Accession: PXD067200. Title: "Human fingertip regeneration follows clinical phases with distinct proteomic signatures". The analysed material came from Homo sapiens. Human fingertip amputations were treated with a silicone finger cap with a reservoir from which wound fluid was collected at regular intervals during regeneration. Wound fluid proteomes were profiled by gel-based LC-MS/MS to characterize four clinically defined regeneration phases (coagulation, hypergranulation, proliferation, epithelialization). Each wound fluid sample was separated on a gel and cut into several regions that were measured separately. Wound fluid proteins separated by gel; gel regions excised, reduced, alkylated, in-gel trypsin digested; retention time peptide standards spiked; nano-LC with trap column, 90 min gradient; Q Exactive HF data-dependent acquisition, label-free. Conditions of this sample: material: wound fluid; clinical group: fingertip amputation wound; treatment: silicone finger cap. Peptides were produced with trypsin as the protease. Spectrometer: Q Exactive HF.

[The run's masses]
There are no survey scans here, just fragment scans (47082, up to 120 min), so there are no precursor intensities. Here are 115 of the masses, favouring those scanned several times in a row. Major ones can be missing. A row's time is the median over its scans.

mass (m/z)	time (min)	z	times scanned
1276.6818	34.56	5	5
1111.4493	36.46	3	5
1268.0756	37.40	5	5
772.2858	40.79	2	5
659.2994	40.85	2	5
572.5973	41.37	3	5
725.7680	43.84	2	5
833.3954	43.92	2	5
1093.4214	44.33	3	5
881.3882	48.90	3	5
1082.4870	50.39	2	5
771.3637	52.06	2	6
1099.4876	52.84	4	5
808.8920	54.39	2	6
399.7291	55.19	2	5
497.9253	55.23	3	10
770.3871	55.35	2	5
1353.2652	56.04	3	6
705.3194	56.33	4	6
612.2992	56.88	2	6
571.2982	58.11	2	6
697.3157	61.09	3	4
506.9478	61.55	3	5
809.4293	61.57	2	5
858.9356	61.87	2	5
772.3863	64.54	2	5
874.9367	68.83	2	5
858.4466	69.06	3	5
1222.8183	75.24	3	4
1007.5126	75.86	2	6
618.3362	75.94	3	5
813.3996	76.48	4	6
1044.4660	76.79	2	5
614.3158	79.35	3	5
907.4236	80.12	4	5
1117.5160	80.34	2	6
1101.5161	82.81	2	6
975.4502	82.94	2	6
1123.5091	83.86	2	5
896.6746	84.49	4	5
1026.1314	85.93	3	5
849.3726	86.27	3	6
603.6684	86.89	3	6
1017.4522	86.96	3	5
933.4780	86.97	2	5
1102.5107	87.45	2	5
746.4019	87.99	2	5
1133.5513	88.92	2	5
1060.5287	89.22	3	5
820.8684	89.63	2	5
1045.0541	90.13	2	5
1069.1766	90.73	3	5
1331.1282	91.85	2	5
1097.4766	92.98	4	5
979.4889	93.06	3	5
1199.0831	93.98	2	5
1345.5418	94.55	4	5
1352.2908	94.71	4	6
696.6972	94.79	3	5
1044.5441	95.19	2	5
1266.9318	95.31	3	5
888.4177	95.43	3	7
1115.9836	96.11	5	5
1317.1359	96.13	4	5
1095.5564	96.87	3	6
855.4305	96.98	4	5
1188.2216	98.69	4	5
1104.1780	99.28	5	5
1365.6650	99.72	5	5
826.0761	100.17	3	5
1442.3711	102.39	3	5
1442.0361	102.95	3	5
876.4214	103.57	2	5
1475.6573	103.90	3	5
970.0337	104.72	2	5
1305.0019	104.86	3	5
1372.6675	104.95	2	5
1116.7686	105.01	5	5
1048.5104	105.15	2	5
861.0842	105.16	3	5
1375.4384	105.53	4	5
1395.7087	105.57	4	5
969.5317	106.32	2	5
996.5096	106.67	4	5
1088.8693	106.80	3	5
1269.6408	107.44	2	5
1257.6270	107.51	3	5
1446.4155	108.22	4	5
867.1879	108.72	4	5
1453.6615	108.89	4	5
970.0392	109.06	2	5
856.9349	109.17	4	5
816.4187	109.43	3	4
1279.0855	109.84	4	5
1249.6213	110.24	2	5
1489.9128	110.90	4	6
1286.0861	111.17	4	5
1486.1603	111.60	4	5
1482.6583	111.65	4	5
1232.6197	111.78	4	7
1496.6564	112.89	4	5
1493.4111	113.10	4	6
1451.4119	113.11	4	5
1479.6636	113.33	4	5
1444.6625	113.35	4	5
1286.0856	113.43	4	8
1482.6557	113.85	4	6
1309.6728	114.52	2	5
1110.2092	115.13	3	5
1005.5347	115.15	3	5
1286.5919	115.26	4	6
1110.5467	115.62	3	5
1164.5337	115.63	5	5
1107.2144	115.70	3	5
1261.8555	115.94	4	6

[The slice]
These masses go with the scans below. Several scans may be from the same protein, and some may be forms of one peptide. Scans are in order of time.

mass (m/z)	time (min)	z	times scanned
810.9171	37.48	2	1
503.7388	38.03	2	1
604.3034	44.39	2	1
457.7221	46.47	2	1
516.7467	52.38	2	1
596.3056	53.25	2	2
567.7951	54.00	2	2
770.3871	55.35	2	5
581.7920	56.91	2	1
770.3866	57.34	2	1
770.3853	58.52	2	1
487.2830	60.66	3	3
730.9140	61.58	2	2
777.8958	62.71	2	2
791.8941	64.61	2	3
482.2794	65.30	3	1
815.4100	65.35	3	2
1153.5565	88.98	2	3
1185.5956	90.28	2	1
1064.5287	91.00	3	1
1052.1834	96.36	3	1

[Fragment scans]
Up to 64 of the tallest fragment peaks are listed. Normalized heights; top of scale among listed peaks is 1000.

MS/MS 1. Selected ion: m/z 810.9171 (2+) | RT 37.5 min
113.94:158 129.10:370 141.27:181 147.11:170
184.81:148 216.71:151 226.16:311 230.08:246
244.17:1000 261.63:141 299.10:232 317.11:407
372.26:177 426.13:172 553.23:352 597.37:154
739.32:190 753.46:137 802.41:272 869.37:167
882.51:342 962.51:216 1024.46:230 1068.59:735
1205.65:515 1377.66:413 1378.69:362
Explained peaks: {"147.11": "y1 +K", "244.17": "y2 +P", "372.26": "y3 +K", "597.37": "y5 +PQ", "882.51": "y7 +ER", "1068.59": "y8 +W", "1205.65": "y9 +H", "230.08": "b2 +DN", "317.11": "b3 +S", "553.23": "b5 +VH", "739.32": "b6 +W", "1024.46": "b8 +ER", "1377.66": "b11 +PQK", "129.10": "y1-H2O", "226.16": "y2-H2O", "299.10": "b3-H2O", "802.41": "p-NH3^2"}
Proposed peptides:
  DNSVHWERPQKPK, probability 0.99
Protein: Alpha-2-macroglobulin (A2M, P01023)

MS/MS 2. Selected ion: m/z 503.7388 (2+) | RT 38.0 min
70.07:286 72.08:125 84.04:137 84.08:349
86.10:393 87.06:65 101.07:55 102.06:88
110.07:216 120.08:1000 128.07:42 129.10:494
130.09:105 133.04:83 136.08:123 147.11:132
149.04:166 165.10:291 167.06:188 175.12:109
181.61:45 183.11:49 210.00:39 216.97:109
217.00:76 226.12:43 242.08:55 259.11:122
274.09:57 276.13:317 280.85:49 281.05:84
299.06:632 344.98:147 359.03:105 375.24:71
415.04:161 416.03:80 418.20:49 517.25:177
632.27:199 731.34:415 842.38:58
Explained peaks: {"175.12": "y1 +R", "517.25": "y4 +NNN", "632.27": "y5 +D", "731.34": "y6 +V", "276.13": "b2 +FQ", "842.38": "y7-NH3", "259.11": "b2-NH3", "72.08": "immonium V", "84.04": "immonium Q-NH3", "87.06": "immonium N", "101.07": "immonium Q", "120.08": "immonium F"}
Proposed peptides:
  FQVDNNNR, probability 0.99
Protein: Alpha-2-macroglobulin (A2M, P01023)

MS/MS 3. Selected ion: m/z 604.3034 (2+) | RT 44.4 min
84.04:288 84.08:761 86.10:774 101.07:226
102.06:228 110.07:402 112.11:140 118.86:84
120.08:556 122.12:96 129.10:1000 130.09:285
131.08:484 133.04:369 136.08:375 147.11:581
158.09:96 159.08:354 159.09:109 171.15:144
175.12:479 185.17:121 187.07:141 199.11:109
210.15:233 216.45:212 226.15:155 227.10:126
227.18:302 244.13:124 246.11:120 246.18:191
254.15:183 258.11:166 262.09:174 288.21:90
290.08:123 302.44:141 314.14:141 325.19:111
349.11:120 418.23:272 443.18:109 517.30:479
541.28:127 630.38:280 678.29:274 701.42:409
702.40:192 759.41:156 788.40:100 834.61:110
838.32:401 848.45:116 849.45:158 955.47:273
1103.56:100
Explained peaks: {"147.11": "y1 +K", "246.18": "y2 +V", "418.23": "y3 +D(cam)", "517.30": "y4 +V", "630.38": "y5 +I", "701.42": "y6 +A", "848.45": "y7 +M(ox)", "159.08": "b2 +SA", "246.11": "b3 +S", "129.10": "y1-H2O", "130.09": "y1-NH3", "131.08": "a2", "349.11": "internal SNM(ox)", "84.08": "immonium K-NH3", "86.10": "immonium L/I"}
Proposed peptides:
  SASNM(ox)AIVD(cam)VK, probability 0.90
Protein: Alpha-2-macroglobulin (A2M, P01023)

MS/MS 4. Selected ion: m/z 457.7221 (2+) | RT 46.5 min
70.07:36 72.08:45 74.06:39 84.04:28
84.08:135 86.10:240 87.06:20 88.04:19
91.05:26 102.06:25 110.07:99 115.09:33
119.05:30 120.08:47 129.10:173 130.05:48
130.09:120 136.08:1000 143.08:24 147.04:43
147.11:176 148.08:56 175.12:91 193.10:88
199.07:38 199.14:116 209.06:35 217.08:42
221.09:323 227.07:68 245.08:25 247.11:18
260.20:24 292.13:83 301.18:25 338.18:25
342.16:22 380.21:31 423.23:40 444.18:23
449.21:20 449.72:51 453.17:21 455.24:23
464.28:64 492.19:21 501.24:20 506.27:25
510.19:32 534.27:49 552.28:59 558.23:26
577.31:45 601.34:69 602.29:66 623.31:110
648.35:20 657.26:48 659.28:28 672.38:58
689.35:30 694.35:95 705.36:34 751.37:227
Explained peaks: {"175.12": "y1 +R", "423.23": "y3 +FT", "552.28": "y4 +T(fo)", "623.31": "y5 +A", "694.35": "y6 +A", "751.37": "y7 +G", "221.09": "b2 +YG", "292.13": "b3 +A", "534.27": "y4-H2O", "193.10": "a2", "449.21": "p-NH3^2", "115.09": "internal AA-CO", "143.08": "internal AA", "74.06": "immonium T", "120.08": "immonium F", "136.08": "immonium Y"}
Proposed peptides:
  YGAAT(fo)FTR, probability 0.80
  YGAATFT(fo)R, probability 0.10
Localization is not certain.
Protein: Alpha-2-macroglobulin (A2M, P01023) (or a close relative)

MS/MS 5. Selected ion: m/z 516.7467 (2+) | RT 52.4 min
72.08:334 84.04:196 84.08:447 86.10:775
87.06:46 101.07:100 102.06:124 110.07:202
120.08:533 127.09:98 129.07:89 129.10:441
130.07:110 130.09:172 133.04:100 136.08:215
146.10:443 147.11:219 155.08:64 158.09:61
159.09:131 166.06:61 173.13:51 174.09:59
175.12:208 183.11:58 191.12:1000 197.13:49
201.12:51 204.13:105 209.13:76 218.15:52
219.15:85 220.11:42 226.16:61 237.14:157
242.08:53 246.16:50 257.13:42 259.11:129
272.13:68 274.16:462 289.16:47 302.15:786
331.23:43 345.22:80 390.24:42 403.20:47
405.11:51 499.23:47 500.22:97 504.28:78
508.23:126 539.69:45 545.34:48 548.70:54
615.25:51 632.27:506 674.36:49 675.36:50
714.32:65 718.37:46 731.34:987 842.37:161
Against scan 2, this peptide measures about 26.02 Da heavier. The peaks in common include scan 2's y1, y5 and y6. Moved by the same mass: that scan's b2 to 302.15.
Explained peaks: {"175.12": "y1 +R", "289.16": "y2 +N", "403.20": "y3 +N", "632.27": "y5 +DN", "731.34": "y6 +V", "174.09": "b1 +(+26)-F", "302.15": "b2 +Q", "158.09": "y1-NH3", "272.13": "y2-NH3", "500.22": "y4-NH3", "615.25": "y5-NH3", "714.32": "y6-NH3", "842.37": "y7-NH3", "146.10": "a1", "274.16": "a2", "508.23": "p-NH3^2", "72.08": "immonium V", "84.04": "immonium Q-NH3", "87.06": "immonium N", "101.07": "immonium Q", "120.08": "immonium F"}
Proposed peptides:
  (+26)-FQVDNNNR, probability 0.90
Protein: Alpha-2-macroglobulin (A2M, P01023)

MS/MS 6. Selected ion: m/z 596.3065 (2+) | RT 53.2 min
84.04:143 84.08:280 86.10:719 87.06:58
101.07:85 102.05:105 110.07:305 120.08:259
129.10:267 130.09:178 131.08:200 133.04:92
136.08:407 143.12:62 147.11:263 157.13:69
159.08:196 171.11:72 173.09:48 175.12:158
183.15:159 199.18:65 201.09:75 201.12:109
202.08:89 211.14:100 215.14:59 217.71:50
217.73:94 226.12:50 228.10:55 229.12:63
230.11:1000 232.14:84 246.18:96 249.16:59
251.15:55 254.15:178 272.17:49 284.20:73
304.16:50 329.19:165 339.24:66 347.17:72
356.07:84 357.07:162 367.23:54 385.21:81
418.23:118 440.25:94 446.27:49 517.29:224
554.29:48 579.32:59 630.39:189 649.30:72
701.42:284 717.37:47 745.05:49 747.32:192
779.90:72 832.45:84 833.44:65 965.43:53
Compared with scan 3, this peptide measures about 15.99 Da lighter. Recurring here: scan 3's b2, y1, y2, y3, y4, y5 and y6. Moved by the same mass: that scan's y7 to 832.45.
Explained peaks: {"147.11": "y1 +K", "246.18": "y2 +V", "418.23": "y3 +D(cam)", "517.29": "y4 +V", "630.39": "y5 +I", "701.42": "y6 +A", "832.45": "y7 +M", "159.08": "b2 +SA", "129.10": "y1-H2O", "130.09": "y1-NH3", "228.10": "b3-H2O", "131.08": "a2", "284.20": "internal AIV", "385.21": "internal IVD(cam)", "84.08": "immonium K-NH3", "86.10": "immonium L/I", "87.06": "immonium N"}
Proposed peptides:
  SASNMAIVD(cam)VK, probability 0.90
Protein: Alpha-2-macroglobulin (A2M, P01023)

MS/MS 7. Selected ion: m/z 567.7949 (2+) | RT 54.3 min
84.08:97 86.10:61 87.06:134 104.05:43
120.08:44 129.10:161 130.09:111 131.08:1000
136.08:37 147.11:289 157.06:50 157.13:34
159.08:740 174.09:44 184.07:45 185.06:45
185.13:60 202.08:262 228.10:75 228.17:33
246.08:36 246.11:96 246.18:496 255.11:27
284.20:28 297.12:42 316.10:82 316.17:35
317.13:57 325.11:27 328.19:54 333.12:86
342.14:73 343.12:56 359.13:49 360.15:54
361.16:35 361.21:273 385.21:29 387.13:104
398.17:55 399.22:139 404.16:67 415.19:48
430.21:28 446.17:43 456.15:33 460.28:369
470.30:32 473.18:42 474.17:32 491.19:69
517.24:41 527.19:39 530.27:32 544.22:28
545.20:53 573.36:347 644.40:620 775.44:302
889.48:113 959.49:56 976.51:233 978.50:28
Compared with scan 6, this peptide measures about 57.02 Da lighter. Shared peaks include that scan's b2, y1 and y2. Shifted by that mass: scan 6's y3 to 361.21, y4 to 460.28, y5 to 573.36, y6 to 644.40, y7 to 775.44.
Explained peaks: {"147.11": "y1 +K", "246.18": "y2 +V", "361.21": "y3 +D", "460.28": "y4 +V", "573.36": "y5 +I", "644.40": "y6 +A", "775.44": "y7 +M", "889.48": "y8 +N", "976.51": "y9 +S", "159.08": "b2 +SA", "360.15": "b4 +SN", "491.19": "b5 +M", "129.10": "y1-H2O", "130.09": "y1-NH3", "228.17": "y2-H2O", "959.49": "y9-NH3", "228.10": "b3-H2O", "342.14": "b4-H2O", "343.12": "b4-NH3", "473.18": "b5-H2O", "474.17": "b5-NH3", "544.22": "b6-H2O", "545.20": "b6-NH3", "131.08": "a2", "157.13": "internal AI-CO", "174.09": "internal SN-CO", "184.07": "internal SN-H2O", "185.13": "internal AI", "202.08": "internal SN", "284.20": "internal AIV", "316.17": "internal MAI", "317.13": "internal NMA", "328.19": "internal IVD", "333.12": "internal SNM", "399.22": "internal AIVD", "404.16": "internal ASNM", "430.21": "internal NMAI", "84.08": "immonium K-NH3", "86.10": "immonium L/I", "87.06": "immonium N", "104.05": "immonium M"}
Proposed peptides:
  SASNMAIVDVK, probability 0.99
Protein: Alpha-2-macroglobulin (A2M, P01023)

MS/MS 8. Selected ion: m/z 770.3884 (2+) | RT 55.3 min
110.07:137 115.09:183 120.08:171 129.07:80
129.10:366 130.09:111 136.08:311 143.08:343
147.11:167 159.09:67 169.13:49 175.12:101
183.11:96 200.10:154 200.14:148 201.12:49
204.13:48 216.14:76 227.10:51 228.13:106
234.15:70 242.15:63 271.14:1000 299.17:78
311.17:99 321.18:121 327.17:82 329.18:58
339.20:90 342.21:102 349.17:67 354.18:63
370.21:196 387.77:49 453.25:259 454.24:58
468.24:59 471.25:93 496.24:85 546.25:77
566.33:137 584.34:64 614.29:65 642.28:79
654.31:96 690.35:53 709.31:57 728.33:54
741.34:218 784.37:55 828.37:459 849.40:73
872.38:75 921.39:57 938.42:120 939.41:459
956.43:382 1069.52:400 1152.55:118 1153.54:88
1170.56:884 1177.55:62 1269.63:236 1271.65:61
Explained peaks: {"147.11": "y1 +K", "234.15": "y2 +S", "321.18": "y3 +S", "468.24": "y4 +F", "654.31": "y6 +GT(fo)", "741.34": "y7 +S", "828.37": "y8 +S", "956.43": "y9 +Q", "1069.52": "y10 +I", "1170.56": "y11 +T", "1269.63": "y12 +V", "143.08": "b2 +AA", "271.14": "b3 +Q", "370.21": "b4 +V", "471.25": "b5 +T", "584.34": "b6 +I", "129.10": "y1-H2O", "130.09": "y1-NH3", "216.14": "y2-H2O", "938.42": "y9-H2O", "939.41": "y9-NH3", "1152.55": "y11-H2O", "1153.54": "y11-NH3", "690.35": "y13-H2O^2", "453.25": "b5-H2O", "566.33": "b6-H2O", "115.09": "a2", "342.21": "a4", "183.11": "internal VT-H2O", "200.10": "internal AQ", "200.14": "internal QV-CO", "201.12": "internal VT", "228.13": "internal QV", "242.15": "internal IQ", "299.17": "internal AQV", "311.17": "internal QVT-H2O", "329.18": "internal QVT", "120.08": "immonium F"}
Proposed peptides:
  AAQVTIQSSGT(fo)FSSK, probability 0.65
  AAQVTIQSSGTFS(fo)SK, probability 0.15
Localization is not certain.
Protein: Alpha-2-macroglobulin (A2M, P01023), if the peptide is right

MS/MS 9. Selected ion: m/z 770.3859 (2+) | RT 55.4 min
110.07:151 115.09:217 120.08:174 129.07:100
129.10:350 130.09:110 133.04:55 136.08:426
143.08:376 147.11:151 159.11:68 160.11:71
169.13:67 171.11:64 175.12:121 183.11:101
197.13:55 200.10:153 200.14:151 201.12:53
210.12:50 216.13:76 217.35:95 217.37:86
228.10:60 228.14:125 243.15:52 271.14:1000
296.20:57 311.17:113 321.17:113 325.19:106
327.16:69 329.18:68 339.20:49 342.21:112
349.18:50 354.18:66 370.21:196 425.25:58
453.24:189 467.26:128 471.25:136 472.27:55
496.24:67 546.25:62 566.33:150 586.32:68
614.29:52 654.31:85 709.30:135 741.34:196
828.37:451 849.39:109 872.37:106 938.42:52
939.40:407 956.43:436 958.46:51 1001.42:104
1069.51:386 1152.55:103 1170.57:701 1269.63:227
Explained peaks: {"147.11": "y1 +K", "496.24": "y4 +FS(fo)S", "654.31": "y6 +GT", "741.34": "y7 +S", "828.37": "y8 +S", "956.43": "y9 +Q", "1069.51": "y10 +I", "1170.57": "y11 +T", "1269.63": "y12 +V", "143.08": "b2 +AA", "271.14": "b3 +Q", "370.21": "b4 +V", "471.25": "b5 +T", "129.10": "y1-H2O", "130.09": "y1-NH3", "216.13": "y2-H2O", "938.42": "y9-H2O", "939.40": "y9-NH3", "1152.55": "y11-H2O", "453.24": "b5-H2O", "566.33": "b6-H2O", "115.09": "a2", "243.15": "a3", "342.21": "a4", "183.11": "internal VT-H2O", "200.10": "internal AQ", "200.14": "internal QV-CO", "201.12": "internal VT", "228.14": "internal QV", "311.17": "internal QVT-H2O", "329.18": "internal QVT", "120.08": "immonium F"}
Proposed peptides:
  AAQVTIQSSGTFS(fo)SK, probability 0.70
  AAQVTIQSSGTFSS(fo)K, probability 0.15
Localization is not certain.
Protein: Alpha-2-macroglobulin (A2M, P01023)

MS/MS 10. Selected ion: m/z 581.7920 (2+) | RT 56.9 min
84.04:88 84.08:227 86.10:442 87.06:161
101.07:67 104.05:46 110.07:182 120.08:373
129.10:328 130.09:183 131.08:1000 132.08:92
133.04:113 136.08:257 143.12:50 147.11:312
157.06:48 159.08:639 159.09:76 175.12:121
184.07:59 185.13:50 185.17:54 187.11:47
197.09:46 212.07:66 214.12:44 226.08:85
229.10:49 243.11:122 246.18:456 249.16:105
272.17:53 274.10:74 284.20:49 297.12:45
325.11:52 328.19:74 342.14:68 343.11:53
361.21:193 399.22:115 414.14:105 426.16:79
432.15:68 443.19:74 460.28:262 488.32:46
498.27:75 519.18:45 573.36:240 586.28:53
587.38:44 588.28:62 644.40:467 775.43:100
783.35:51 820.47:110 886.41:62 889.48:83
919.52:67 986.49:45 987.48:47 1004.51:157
Relative to scan 7, the neutral mass is about 27.99 Da heavier. Recurring here: that scan's y1, y2, y3, y4, y5, y6, y7 and y8. Shifted by that mass: scan 7's b5 to 519.18, y9 to 1004.51.
Explained peaks: {"147.11": "y1 +K", "246.18": "y2 +V", "361.21": "y3 +D", "460.28": "y4 +V", "573.36": "y5 +I", "644.40": "y6 +A", "775.43": "y7 +M", "889.48": "y8 +N", "1004.51": "y9 +S(fo)", "159.08": "b2 +SA", "274.10": "b3 +S(fo)", "519.18": "b5 +NM", "129.10": "y1-H2O", "130.09": "y1-NH3", "986.49": "y9-H2O", "987.48": "y9-NH3", "131.08": "a2", "185.13": "internal AI", "284.20": "internal AIV", "328.19": "internal IVD", "432.15": "internal AS(fo)NM", "84.08": "immonium K-NH3", "86.10": "immonium L/I", "87.06": "immonium N", "104.05": "immonium M"}
Proposed peptides:
  SAS(fo)NMAIVDVK, probability 0.90
Protein: Alpha-2-macroglobulin (A2M, P01023)

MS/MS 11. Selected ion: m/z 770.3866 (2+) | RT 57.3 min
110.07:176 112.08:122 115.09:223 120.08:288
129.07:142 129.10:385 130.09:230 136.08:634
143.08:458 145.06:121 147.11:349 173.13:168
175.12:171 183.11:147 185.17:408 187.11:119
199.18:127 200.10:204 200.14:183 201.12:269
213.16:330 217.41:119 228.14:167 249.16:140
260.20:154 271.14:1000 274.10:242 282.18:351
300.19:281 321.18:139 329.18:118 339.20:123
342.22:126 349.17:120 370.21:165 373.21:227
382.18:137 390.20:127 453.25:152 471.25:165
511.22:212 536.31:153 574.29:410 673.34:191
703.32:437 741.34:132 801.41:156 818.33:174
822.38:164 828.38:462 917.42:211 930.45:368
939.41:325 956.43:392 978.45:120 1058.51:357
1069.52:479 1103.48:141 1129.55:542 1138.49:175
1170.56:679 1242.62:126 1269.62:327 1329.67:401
Explained peaks: {"147.11": "y1 +K", "349.17": "y3 +S(fo)S", "741.34": "y7", "828.38": "y8 +S", "956.43": "y9 +Q", "1069.52": "y10 +I", "1170.56": "y11 +T", "1269.62": "y12 +V", "143.08": "b2 +AA", "271.14": "b3 +Q", "370.21": "b4 +V", "471.25": "b5 +T", "129.10": "y1-H2O", "130.09": "y1-NH3", "939.41": "y9-NH3", "453.25": "b5-H2O", "115.09": "a2", "342.22": "a4", "329.18": "internal QVT", "120.08": "immonium F"}
Proposed peptides:
  AAQVTIQSSGTFS(fo)SK, probability 0.25
  AAQVTIQSSGTFSS(fo)K, probability 0.25
  AAQVTIQSS(fo)GTFSSK, probability 0.20
  AAQVTIQSSGT(fo)FSSK, probability 0.15
Localization is not certain.
Protein: Alpha-2-macroglobulin (A2M, P01023)

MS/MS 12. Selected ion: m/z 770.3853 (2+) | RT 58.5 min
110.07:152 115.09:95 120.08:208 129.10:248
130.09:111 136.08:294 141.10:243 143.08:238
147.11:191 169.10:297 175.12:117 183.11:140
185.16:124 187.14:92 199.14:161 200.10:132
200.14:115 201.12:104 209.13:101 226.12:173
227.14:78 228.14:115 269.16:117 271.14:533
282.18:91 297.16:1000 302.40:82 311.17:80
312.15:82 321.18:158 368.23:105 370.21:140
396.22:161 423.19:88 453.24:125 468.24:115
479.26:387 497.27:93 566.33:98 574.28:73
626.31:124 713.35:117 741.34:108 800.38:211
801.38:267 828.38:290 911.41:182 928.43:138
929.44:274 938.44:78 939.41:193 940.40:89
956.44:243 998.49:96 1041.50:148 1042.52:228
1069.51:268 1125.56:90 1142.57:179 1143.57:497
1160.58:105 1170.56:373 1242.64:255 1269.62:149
Explained peaks: {"147.11": "y1 +K", "321.18": "y3 +SS", "468.24": "y4 +F", "626.31": "y6 +GT", "741.34": "y7 +S(fo)", "828.38": "y8 +S", "1069.51": "y10 +IQ", "1170.56": "y11 +T", "1269.62": "y12 +V", "143.08": "b2 +AA", "271.14": "b3 +Q", "370.21": "b4 +V", "129.10": "y1-H2O", "130.09": "y1-NH3", "939.41": "y9-NH3", "453.24": "b5-H2O", "566.33": "b6-H2O", "115.09": "a2", "423.19": "internal TFSS", "120.08": "immonium F"}
Proposed peptides:
  AAQVTIQSS(fo)GTFSSK, probability 0.50
  AAQVTIQS(fo)SGTFSSK, probability 0.35
Localization is not certain.
Protein: Alpha-2-macroglobulin (A2M, P01023)

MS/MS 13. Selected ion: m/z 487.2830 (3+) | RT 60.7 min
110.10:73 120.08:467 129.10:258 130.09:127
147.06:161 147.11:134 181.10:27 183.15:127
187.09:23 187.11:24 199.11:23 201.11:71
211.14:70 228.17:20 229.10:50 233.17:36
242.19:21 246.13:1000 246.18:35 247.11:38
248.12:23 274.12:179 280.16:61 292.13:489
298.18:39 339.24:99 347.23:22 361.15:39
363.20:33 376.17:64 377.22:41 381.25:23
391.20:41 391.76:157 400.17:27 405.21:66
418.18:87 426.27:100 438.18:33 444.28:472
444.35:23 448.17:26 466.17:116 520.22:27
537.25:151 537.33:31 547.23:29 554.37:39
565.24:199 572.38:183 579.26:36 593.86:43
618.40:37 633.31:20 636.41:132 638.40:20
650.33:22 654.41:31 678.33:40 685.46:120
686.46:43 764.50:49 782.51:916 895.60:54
Explained peaks: {"147.11": "y1 +K", "246.18": "y2 +V", "347.23": "y3 +T", "444.28": "y4 +P", "572.38": "y5 +K", "685.46": "y6 +L", "782.51": "y7 +P", "391.76": "y7^2", "895.60": "y8 +I", "593.86": "y11^2 +SGF", "274.12": "b2 +(carb)-MV", "361.15": "b3 +S", "418.18": "b4 +G", "565.24": "b5 +F", "678.33": "b6 +I", "129.10": "y1-H2O", "130.09": "y1-NH3", "228.17": "y2-H2O", "426.27": "y4-H2O", "554.37": "y5-H2O", "764.50": "y7-H2O", "400.17": "b4-H2O", "547.23": "b5-H2O", "147.06": "a1", "246.13": "a2", "537.25": "a5", "181.10": "internal PT-H2O", "183.15": "internal IP-CO", "187.11": "internal VS", "199.11": "internal PT", "211.14": "internal IP", "242.19": "internal LK", "280.16": "internal PTV-H2O", "292.13": "internal SGF", "298.18": "internal PTV", "339.24": "internal PLK", "391.20": "internal VSGF", "405.21": "internal SGFI", "636.41": "internal PLKPTV", "120.08": "immonium F"}
Proposed peptides:
  (carb)-MVSGFIPLKPTVK, probability 0.85
Protein: Alpha-2-macroglobulin (A2M, P01023) (or a close relative)

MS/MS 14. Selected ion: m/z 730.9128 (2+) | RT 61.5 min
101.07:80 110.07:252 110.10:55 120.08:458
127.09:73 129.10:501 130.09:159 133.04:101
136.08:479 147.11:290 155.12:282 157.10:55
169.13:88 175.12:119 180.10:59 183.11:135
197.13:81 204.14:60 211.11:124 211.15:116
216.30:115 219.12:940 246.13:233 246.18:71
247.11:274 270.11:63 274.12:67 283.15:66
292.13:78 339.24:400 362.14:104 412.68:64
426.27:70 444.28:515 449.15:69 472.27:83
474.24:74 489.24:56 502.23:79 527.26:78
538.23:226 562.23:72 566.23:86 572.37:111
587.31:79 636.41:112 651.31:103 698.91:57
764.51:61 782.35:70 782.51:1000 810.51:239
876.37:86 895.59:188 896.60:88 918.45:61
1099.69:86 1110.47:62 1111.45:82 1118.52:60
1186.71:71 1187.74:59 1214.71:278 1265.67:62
Compared with scan 13, the neutral mass is about 0.98 Da heavier. Recurring here: scan 13's y1, y2, y4, y5, y7 and y8. Shifted by that mass: scan 13's b3 to 362.14, b5 to 566.23.
Explained peaks: {"147.11": "y1 +K", "246.18": "y2 +V", "444.28": "y4 +PT", "572.37": "y5 +K", "782.51": "y7 +PL", "895.59": "y8 +I", "1099.69": "y10 +GF", "1214.71": "y11 +S(fo)", "247.11": "b2 +M(ox)V", "362.14": "b3 +S(fo)", "566.23": "b5 +GF", "129.10": "y1-H2O", "130.09": "y1-NH3", "426.27": "y4-H2O", "764.51": "y7-H2O", "183.11": "b2-CH4SO", "502.23": "b5-CH4SO", "219.12": "a2", "538.23": "a5", "698.91": "p-CH4SO^2", "211.15": "internal IP", "339.24": "internal PLK", "636.41": "internal PLKPTV", "120.08": "immonium F"}
Proposed peptides:
  M(ox)VS(fo)GFIPLKPTVK, probability 0.90
Protein: Alpha-2-macroglobulin (A2M, P01023) (or a close relative)

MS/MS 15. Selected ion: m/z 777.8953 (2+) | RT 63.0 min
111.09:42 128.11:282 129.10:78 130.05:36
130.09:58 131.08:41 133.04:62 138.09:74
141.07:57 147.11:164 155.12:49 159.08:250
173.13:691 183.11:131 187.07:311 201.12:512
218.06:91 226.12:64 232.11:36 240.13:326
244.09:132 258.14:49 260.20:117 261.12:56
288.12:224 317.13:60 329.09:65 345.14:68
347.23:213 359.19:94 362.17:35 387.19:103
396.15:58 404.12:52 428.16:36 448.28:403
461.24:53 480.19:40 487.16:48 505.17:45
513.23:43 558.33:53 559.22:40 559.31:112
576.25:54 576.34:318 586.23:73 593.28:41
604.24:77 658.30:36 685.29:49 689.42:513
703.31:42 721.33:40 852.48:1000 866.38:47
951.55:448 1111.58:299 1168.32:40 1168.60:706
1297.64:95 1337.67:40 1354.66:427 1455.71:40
Explained peaks: {"147.11": "y1 +K", "260.20": "y2 +L", "347.23": "y3 +S", "448.28": "y4 +T", "576.34": "y5 +Q", "689.42": "y6 +L", "852.48": "y7 +Y", "951.55": "y8 +V", "1111.58": "y9 +C(cam)", "1168.60": "y10 +G", "1297.64": "y11 +E", "1354.66": "y12 +G", "1455.71": "y13 +T", "201.12": "b2 +VT", "258.14": "b3 +G", "387.19": "b4 +E", "604.24": "b6 +GC(cam)", "703.31": "b7 +V", "129.10": "y1-H2O", "130.09": "y1-NH3", "558.33": "y5-H2O", "559.31": "y5-NH3", "183.11": "b2-H2O", "240.13": "b3-H2O", "586.23": "b6-H2O", "685.29": "b7-H2O", "173.13": "a2", "359.19": "a4", "576.25": "a6", "131.08": "internal TG-CO", "141.07": "internal TG-H2O", "159.08": "internal TG", "187.07": "internal GE", "218.06": "internal GC(cam)", "244.09": "internal GEG", "288.12": "internal TGE", "317.13": "internal GC(cam)V", "345.14": "internal TGEG", "404.12": "internal GEGC(cam)", "133.04": "immonium C(cam)"}
Proposed peptides:
  VTGEGC(cam)VYLQTSLK, probability 0.99
Protein: Alpha-2-macroglobulin (A2M, P01023)

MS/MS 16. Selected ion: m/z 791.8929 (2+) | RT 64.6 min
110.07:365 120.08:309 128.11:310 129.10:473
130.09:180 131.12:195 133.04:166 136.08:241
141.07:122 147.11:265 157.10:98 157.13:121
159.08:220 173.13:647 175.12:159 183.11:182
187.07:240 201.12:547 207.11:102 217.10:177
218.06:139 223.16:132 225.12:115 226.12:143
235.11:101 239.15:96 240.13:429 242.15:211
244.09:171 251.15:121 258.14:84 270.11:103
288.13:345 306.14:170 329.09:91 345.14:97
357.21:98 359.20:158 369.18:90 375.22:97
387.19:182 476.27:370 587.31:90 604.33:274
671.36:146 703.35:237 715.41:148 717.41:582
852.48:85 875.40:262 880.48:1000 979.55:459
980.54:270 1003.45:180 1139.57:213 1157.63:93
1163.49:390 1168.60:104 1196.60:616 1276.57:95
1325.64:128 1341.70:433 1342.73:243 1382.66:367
Against scan 15, this peptide measures about 28.00 Da heavier. Recurring here: scan 15's b2, b3, b4 and y1. Moved by the same mass: scan 15's y3 to 375.22, y4 to 476.27, y5 to 604.33, y6 to 717.41, y7 to 880.48.
Explained peaks: {"147.11": "y1 +K", "375.22": "y3 +S(fo)L", "476.27": "y4 +T", "604.33": "y5 +Q", "717.41": "y6 +L", "880.48": "y7 +Y", "979.55": "y8 +V", "1139.57": "y9 +C(cam)", "1196.60": "y10 +G", "1325.64": "y11 +E", "1382.66": "y12 +G", "201.12": "b2 +VT", "258.14": "b3 +G", "387.19": "b4 +E", "129.10": "y1-H2O", "130.09": "y1-NH3", "357.21": "y3-H2O", "183.11": "b2-H2O", "240.13": "b3-H2O", "369.18": "b4-H2O", "173.13": "a2", "141.07": "internal TG-H2O", "159.08": "internal TG", "187.07": "internal GE", "218.06": "internal GC(cam)", "242.15": "internal LQ", "244.09": "internal GEG", "345.14": "internal QTS(fo)", "133.04": "immonium C(cam)", "136.08": "immonium Y"}
Proposed peptides:
  VTGEGC(cam)VYLQTS(fo)LK, probability 0.85
Protein: Alpha-2-macroglobulin (A2M, P01023)

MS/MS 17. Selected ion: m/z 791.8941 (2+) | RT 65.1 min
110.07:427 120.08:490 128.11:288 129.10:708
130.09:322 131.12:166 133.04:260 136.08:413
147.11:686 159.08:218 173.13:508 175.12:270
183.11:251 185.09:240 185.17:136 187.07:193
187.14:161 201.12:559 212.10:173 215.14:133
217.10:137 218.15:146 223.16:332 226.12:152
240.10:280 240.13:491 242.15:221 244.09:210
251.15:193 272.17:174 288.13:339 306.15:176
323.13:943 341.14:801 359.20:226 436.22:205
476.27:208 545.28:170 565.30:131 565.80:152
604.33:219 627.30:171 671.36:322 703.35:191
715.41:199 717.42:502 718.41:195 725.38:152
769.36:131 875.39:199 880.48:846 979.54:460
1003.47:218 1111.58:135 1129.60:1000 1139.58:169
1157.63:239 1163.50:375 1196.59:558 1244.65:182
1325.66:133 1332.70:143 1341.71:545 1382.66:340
Same precursor as scan 16. The peaks in common include scan 16's y5, y6, y7, y8, y9, y10, y11 and y12.
Explained peaks: {"147.11": "y1 +K", "476.27": "y4 +TS(fo)L", "604.33": "y5 +Q", "717.42": "y6 +L", "880.48": "y7 +Y", "979.54": "y8 +V", "1139.58": "y9 +C(cam)", "1196.59": "y10 +G", "1325.66": "y11 +E", "1382.66": "y12 +G", "201.12": "b2 +VT", "129.10": "y1-H2O", "130.09": "y1-NH3", "183.11": "b2-H2O", "240.13": "b3-H2O", "173.13": "a2", "244.09": "internal GEG", "133.04": "immonium C(cam)", "136.08": "immonium Y"}
Proposed peptides:
  VTGEGC(cam)VYLQTS(fo)LK, probability 0.55
  VTGEGC(cam)VYLQT(fo)SLK, probability 0.35
Localization is not certain.
Protein: Alpha-2-macroglobulin (A2M, P01023)

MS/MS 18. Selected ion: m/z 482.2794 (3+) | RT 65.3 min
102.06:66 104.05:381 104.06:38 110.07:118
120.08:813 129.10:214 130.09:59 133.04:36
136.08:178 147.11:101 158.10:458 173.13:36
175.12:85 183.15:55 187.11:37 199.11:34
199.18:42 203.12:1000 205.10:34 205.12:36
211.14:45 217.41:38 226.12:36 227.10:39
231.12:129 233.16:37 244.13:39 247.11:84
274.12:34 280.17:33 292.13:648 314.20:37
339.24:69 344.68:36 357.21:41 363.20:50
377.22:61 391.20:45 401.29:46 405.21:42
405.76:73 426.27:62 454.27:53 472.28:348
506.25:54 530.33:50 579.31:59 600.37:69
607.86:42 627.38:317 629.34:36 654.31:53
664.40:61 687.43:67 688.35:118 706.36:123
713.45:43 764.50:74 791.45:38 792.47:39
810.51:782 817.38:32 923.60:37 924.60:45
Explained peaks: {"147.11": "y1 +K", "472.28": "y4 +PT(fo)V", "600.37": "y5 +K", "713.45": "y6 +L", "810.51": "y7 +P", "405.76": "y7^2", "923.60": "y8 +I", "607.86": "y11^2 +SGF", "231.12": "b2 +MV", "129.10": "y1-H2O", "130.09": "y1-NH3", "357.21": "y3-H2O", "454.27": "y4-H2O", "203.12": "a2", "183.15": "internal IP-CO", "187.11": "internal VS", "199.11": "internal PT(fo)-CO", "205.10": "internal GF", "211.14": "internal IP", "226.12": "internal VSG-H2O", "227.10": "internal PT(fo)", "244.13": "internal VSG", "274.12": "internal SGF-H2O", "292.13": "internal SGF", "339.24": "internal PLK", "391.20": "internal VSGF", "405.21": "internal SGFI", "664.40": "internal PLKPT(fo)V", "104.05": "immonium M", "120.08": "immonium F"}
Proposed peptides:
  MVSGFIPLKPT(fo)VK, probability 0.85
Protein: Alpha-2-macroglobulin (A2M, P01023) (or a close relative)

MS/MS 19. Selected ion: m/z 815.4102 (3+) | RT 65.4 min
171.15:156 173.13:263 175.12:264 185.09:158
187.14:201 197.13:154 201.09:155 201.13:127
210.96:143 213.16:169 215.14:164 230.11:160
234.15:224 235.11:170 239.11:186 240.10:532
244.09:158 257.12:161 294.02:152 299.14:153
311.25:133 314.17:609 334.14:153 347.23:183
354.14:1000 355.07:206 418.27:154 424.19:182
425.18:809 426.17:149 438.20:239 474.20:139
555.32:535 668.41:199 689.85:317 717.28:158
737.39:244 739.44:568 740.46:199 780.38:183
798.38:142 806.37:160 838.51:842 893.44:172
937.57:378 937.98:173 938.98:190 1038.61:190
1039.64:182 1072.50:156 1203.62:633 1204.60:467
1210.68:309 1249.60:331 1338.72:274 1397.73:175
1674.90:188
Explained peaks: {"234.15": "y2 +SK", "347.23": "y3 +L", "418.27": "y4 +A", "555.32": "y5 +H", "668.41": "y6 +L", "739.44": "y7 +A", "838.51": "y8 +V", "937.57": "y9 +V", "1038.61": "y10 +T", "1210.68": "y11 +D(cam)", "1338.72": "y12 +Q", "937.98": "y18^2", "257.12": "b2 +QQ", "201.13": "y4-NH3^2", "239.11": "b2-H2O", "240.10": "b2-NH3", "354.14": "b3-NH3", "424.19": "b4-H2O", "425.18": "b4-NH3", "230.11": "internal TQ", "235.11": "internal FS"}
Proposed peptides:
  QQNAQGGFSSTQD(cam)TVVALHALSK, probability 0.85
Protein: Alpha-2-macroglobulin (A2M, P01023)

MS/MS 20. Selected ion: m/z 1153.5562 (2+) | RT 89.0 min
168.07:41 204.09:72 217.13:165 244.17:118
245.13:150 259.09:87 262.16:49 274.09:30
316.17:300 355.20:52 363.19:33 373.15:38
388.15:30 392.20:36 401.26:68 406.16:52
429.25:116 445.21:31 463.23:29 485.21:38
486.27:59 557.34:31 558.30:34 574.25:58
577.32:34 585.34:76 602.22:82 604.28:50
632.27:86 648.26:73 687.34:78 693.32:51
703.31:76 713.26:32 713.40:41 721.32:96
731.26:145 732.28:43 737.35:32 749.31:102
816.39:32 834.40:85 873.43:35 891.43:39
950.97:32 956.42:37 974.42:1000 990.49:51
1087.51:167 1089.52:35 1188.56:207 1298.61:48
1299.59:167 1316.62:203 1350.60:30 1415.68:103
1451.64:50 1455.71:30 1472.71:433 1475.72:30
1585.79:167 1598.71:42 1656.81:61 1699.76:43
Explained peaks: {"244.17": "y2 +PK", "648.26": "y5 +C(cam)DE", "749.31": "y6 +T", "974.42": "y8 +PQ", "1087.51": "y9 +L", "1188.56": "y10 +T", "1316.62": "y11 +Q", "1415.68": "y12 +V", "1472.71": "y13 +G", "1585.79": "y14 +L", "1656.81": "y15 +A", "950.97": "y17^2 +PF", "259.09": "b2 +EE", "406.16": "b3 +F", "721.32": "b6 +PFA", "834.40": "b7 +L", "891.43": "b8 +G", "990.49": "b9 +V", "355.20": "y3-H2O", "732.28": "y6-NH3", "956.42": "y8-H2O", "1298.61": "y11-H2O", "1299.59": "y11-NH3", "388.15": "b3-H2O", "485.21": "b4-H2O", "632.27": "b5-H2O", "703.31": "b6-H2O", "816.39": "b7-H2O", "693.32": "a6", "217.13": "internal FP-CO", "245.13": "internal FP", "316.17": "internal PFA", "429.25": "internal PFAL", "463.23": "internal FPFA", "486.27": "internal PFALG", "585.34": "internal PFALGV", "602.22": "internal PQTC(cam)D", "731.26": "internal PQTC(cam)DE"}
Proposed peptides:
  EEFPFALGVQTLPQTC(cam)DEPK, probability 0.99
Protein: Alpha-2-macroglobulin (A2M, P01023)

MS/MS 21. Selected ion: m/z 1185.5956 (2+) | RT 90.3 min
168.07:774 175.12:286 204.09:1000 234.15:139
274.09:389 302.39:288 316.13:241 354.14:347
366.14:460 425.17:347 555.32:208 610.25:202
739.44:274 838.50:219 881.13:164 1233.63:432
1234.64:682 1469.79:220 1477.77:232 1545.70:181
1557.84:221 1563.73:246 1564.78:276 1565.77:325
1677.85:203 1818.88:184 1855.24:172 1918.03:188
Explained peaks: {"234.15": "y2 +SK", "555.32": "y5 +HAL", "739.44": "y7 +AL", "838.50": "y8 +V", "1469.79": "y14", "354.14": "b3 +QQN(-nh3)", "425.17": "b4 +A", "610.25": "b6 +QG"}
Proposed peptides:
  QQN(-nh3)AQGGFSSTQDTVVALHALSK, probability 0.15
  QQNAQ(-nh3)GGFSSTQDTVVALHALSK, probability 0.05
  Q(-nh3)QNAQGGFSSTQDTVVALHALSK, probability 0.05
  QQ(-nh3)NAQGGFSSTQDTVVALHALSK, probability 0.05
Localization is not certain.
Protein: Alpha-2-macroglobulin (A2M, P01023), if the peptide is right

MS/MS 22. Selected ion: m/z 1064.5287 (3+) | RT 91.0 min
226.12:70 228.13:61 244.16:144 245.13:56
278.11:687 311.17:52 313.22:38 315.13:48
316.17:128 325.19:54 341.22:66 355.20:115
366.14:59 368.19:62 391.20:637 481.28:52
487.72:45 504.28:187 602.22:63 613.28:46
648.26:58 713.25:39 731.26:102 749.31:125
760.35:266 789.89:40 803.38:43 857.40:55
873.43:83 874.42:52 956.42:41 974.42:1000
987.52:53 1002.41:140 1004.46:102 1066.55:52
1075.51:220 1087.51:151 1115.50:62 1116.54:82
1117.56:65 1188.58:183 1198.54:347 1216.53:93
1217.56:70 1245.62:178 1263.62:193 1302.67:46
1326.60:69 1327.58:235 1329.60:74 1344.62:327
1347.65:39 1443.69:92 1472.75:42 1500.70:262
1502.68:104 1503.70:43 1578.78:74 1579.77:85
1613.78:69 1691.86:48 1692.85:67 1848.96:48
Against scan 20, the neutral mass is about 885.47 Da heavier. The peaks in common include that scan's y2, y5, y6, y8 and y9.
Explained peaks: {"244.16": "y2 +PK", "648.26": "y5 +C(cam)DE", "749.31": "y6 +T", "974.42": "y8 +PQ", "487.72": "y8^2", "1087.51": "y9 +L", "1216.53": "y10 +T(fo)", "1344.62": "y11 +Q", "1443.69": "y12 +V", "1500.70": "y13 +G", "1613.78": "y14 +L", "278.11": "b2 +YN", "391.20": "b3 +I", "504.28": "b4 +L", "987.52": "b8", "1116.54": "b9 +E", "1263.62": "b10 +F", "1578.78": "b13 +PFA", "789.89": "b13^2", "1691.86": "b14 +L", "355.20": "y3-H2O", "956.42": "y8-H2O", "1198.54": "y10-H2O", "1326.60": "y11-H2O", "1327.58": "y11-NH3", "1245.62": "b10-H2O", "226.12": "internal PQ", "228.13": "internal NI", "245.13": "internal FP", "316.17": "internal PFA", "341.22": "internal NIL", "602.22": "internal PQTC(cam)D", "613.28": "internal PEKEE", "760.35": "internal PEKEEF", "1579.77": "b13 iso1", "1692.85": "b14 iso1"}
Proposed peptides:
  YNILPEKEEFPFALGVQT(fo)LPQTC(cam)DEPK, probability 0.90
Protein: Alpha-2-macroglobulin (A2M, P01023)

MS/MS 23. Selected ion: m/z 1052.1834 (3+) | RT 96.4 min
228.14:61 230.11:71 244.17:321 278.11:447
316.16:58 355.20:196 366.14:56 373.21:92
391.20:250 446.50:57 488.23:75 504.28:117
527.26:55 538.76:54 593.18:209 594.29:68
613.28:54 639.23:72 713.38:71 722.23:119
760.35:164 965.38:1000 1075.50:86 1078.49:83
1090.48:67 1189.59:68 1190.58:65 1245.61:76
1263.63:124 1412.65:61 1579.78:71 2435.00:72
Explained peaks: {"244.17": "y2 +PK", "373.21": "y3 +E", "488.23": "y4 +D", "639.23": "y5 +C(triox)", "965.38": "y8 +PQT", "1078.49": "y9 +L", "278.11": "b2 +YN", "391.20": "b3 +I", "504.28": "b4 +L", "1263.63": "b10", "355.20": "y3-H2O", "1075.50": "y19-H2O^2", "1245.61": "b10-H2O", "228.14": "internal NI", "230.11": "internal QT", "593.18": "internal PQTC(triox)D", "613.28": "internal PEKEE", "722.23": "internal PQTC(triox)DE", "760.35": "internal PEKEEF"}
Proposed peptides:
  YNILPEKEEFPFALGVQTLPQTC(triox)DEPK, probability 0.40
Protein: Alpha-2-macroglobulin (A2M, P01023), if the peptide is right

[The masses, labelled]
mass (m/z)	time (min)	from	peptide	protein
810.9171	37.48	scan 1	DNSVHWERPQKPK	A2M
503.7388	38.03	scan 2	FQVDNNNR	A2M
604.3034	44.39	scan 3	SASNM(ox)AIVD(cam)VK	A2M
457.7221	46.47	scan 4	YGAAT(fo)FTR (site uncertain)	A2M (or a close relative)
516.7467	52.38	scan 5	(+26)-FQVDNNNR	A2M
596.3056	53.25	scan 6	SASNMAIVD(cam)VK	A2M
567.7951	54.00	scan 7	SASNMAIVDVK	A2M
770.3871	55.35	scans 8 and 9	AAQVTIQSSGTFS(fo)SK (site uncertain)	A2M
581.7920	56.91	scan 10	SAS(fo)NMAIVDVK	A2M
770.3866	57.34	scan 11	AAQVTIQSSGTFS(fo)SK (site uncertain)	A2M
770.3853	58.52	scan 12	AAQVTIQSS(fo)GTFSSK (site uncertain)	A2M
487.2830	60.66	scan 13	(carb)-MVSGFIPLKPTVK	A2M (or a close relative)
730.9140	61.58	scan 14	M(ox)VS(fo)GFIPLKPTVK	A2M (or a close relative)
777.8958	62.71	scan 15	VTGEGC(cam)VYLQTSLK	A2M
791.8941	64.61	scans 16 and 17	VTGEGC(cam)VYLQTS(fo)LK	A2M
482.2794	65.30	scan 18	MVSGFIPLKPT(fo)VK	A2M (or a close relative)
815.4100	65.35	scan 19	QQNAQGGFSSTQD(cam)TVVALHALSK	A2M
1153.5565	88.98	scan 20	EEFPFALGVQTLPQTC(cam)DEPK	A2M
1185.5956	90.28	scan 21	QQN(-nh3)AQGGFSSTQDTVVALHALSK (only a guess)	A2M, if the peptide is right
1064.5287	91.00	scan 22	YNILPEKEEFPFALGVQT(fo)LPQTC(cam)DEPK	A2M
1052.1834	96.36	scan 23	YNILPEKEEFPFALGVQTLPQTC(triox)DEPK (only a guess)	A2M, if the peptide is right

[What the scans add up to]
- Scans 1, 2, 3, 4, 5, 6, 7, 9, 10, 11, 12, 13, 14, 15, 16, 17, 18, 19, 20 and 22: 10 peptides of Alpha-2-macroglobulin (A2M, P01023). These scans cover residues 1178-1190, 1241-1271, 1275-1297, 1316-1356 and 1374-1397 of its 1474 residues. 2 of the peptides could also come from a close relative. Scans 8, 21 and 23 may belong here too.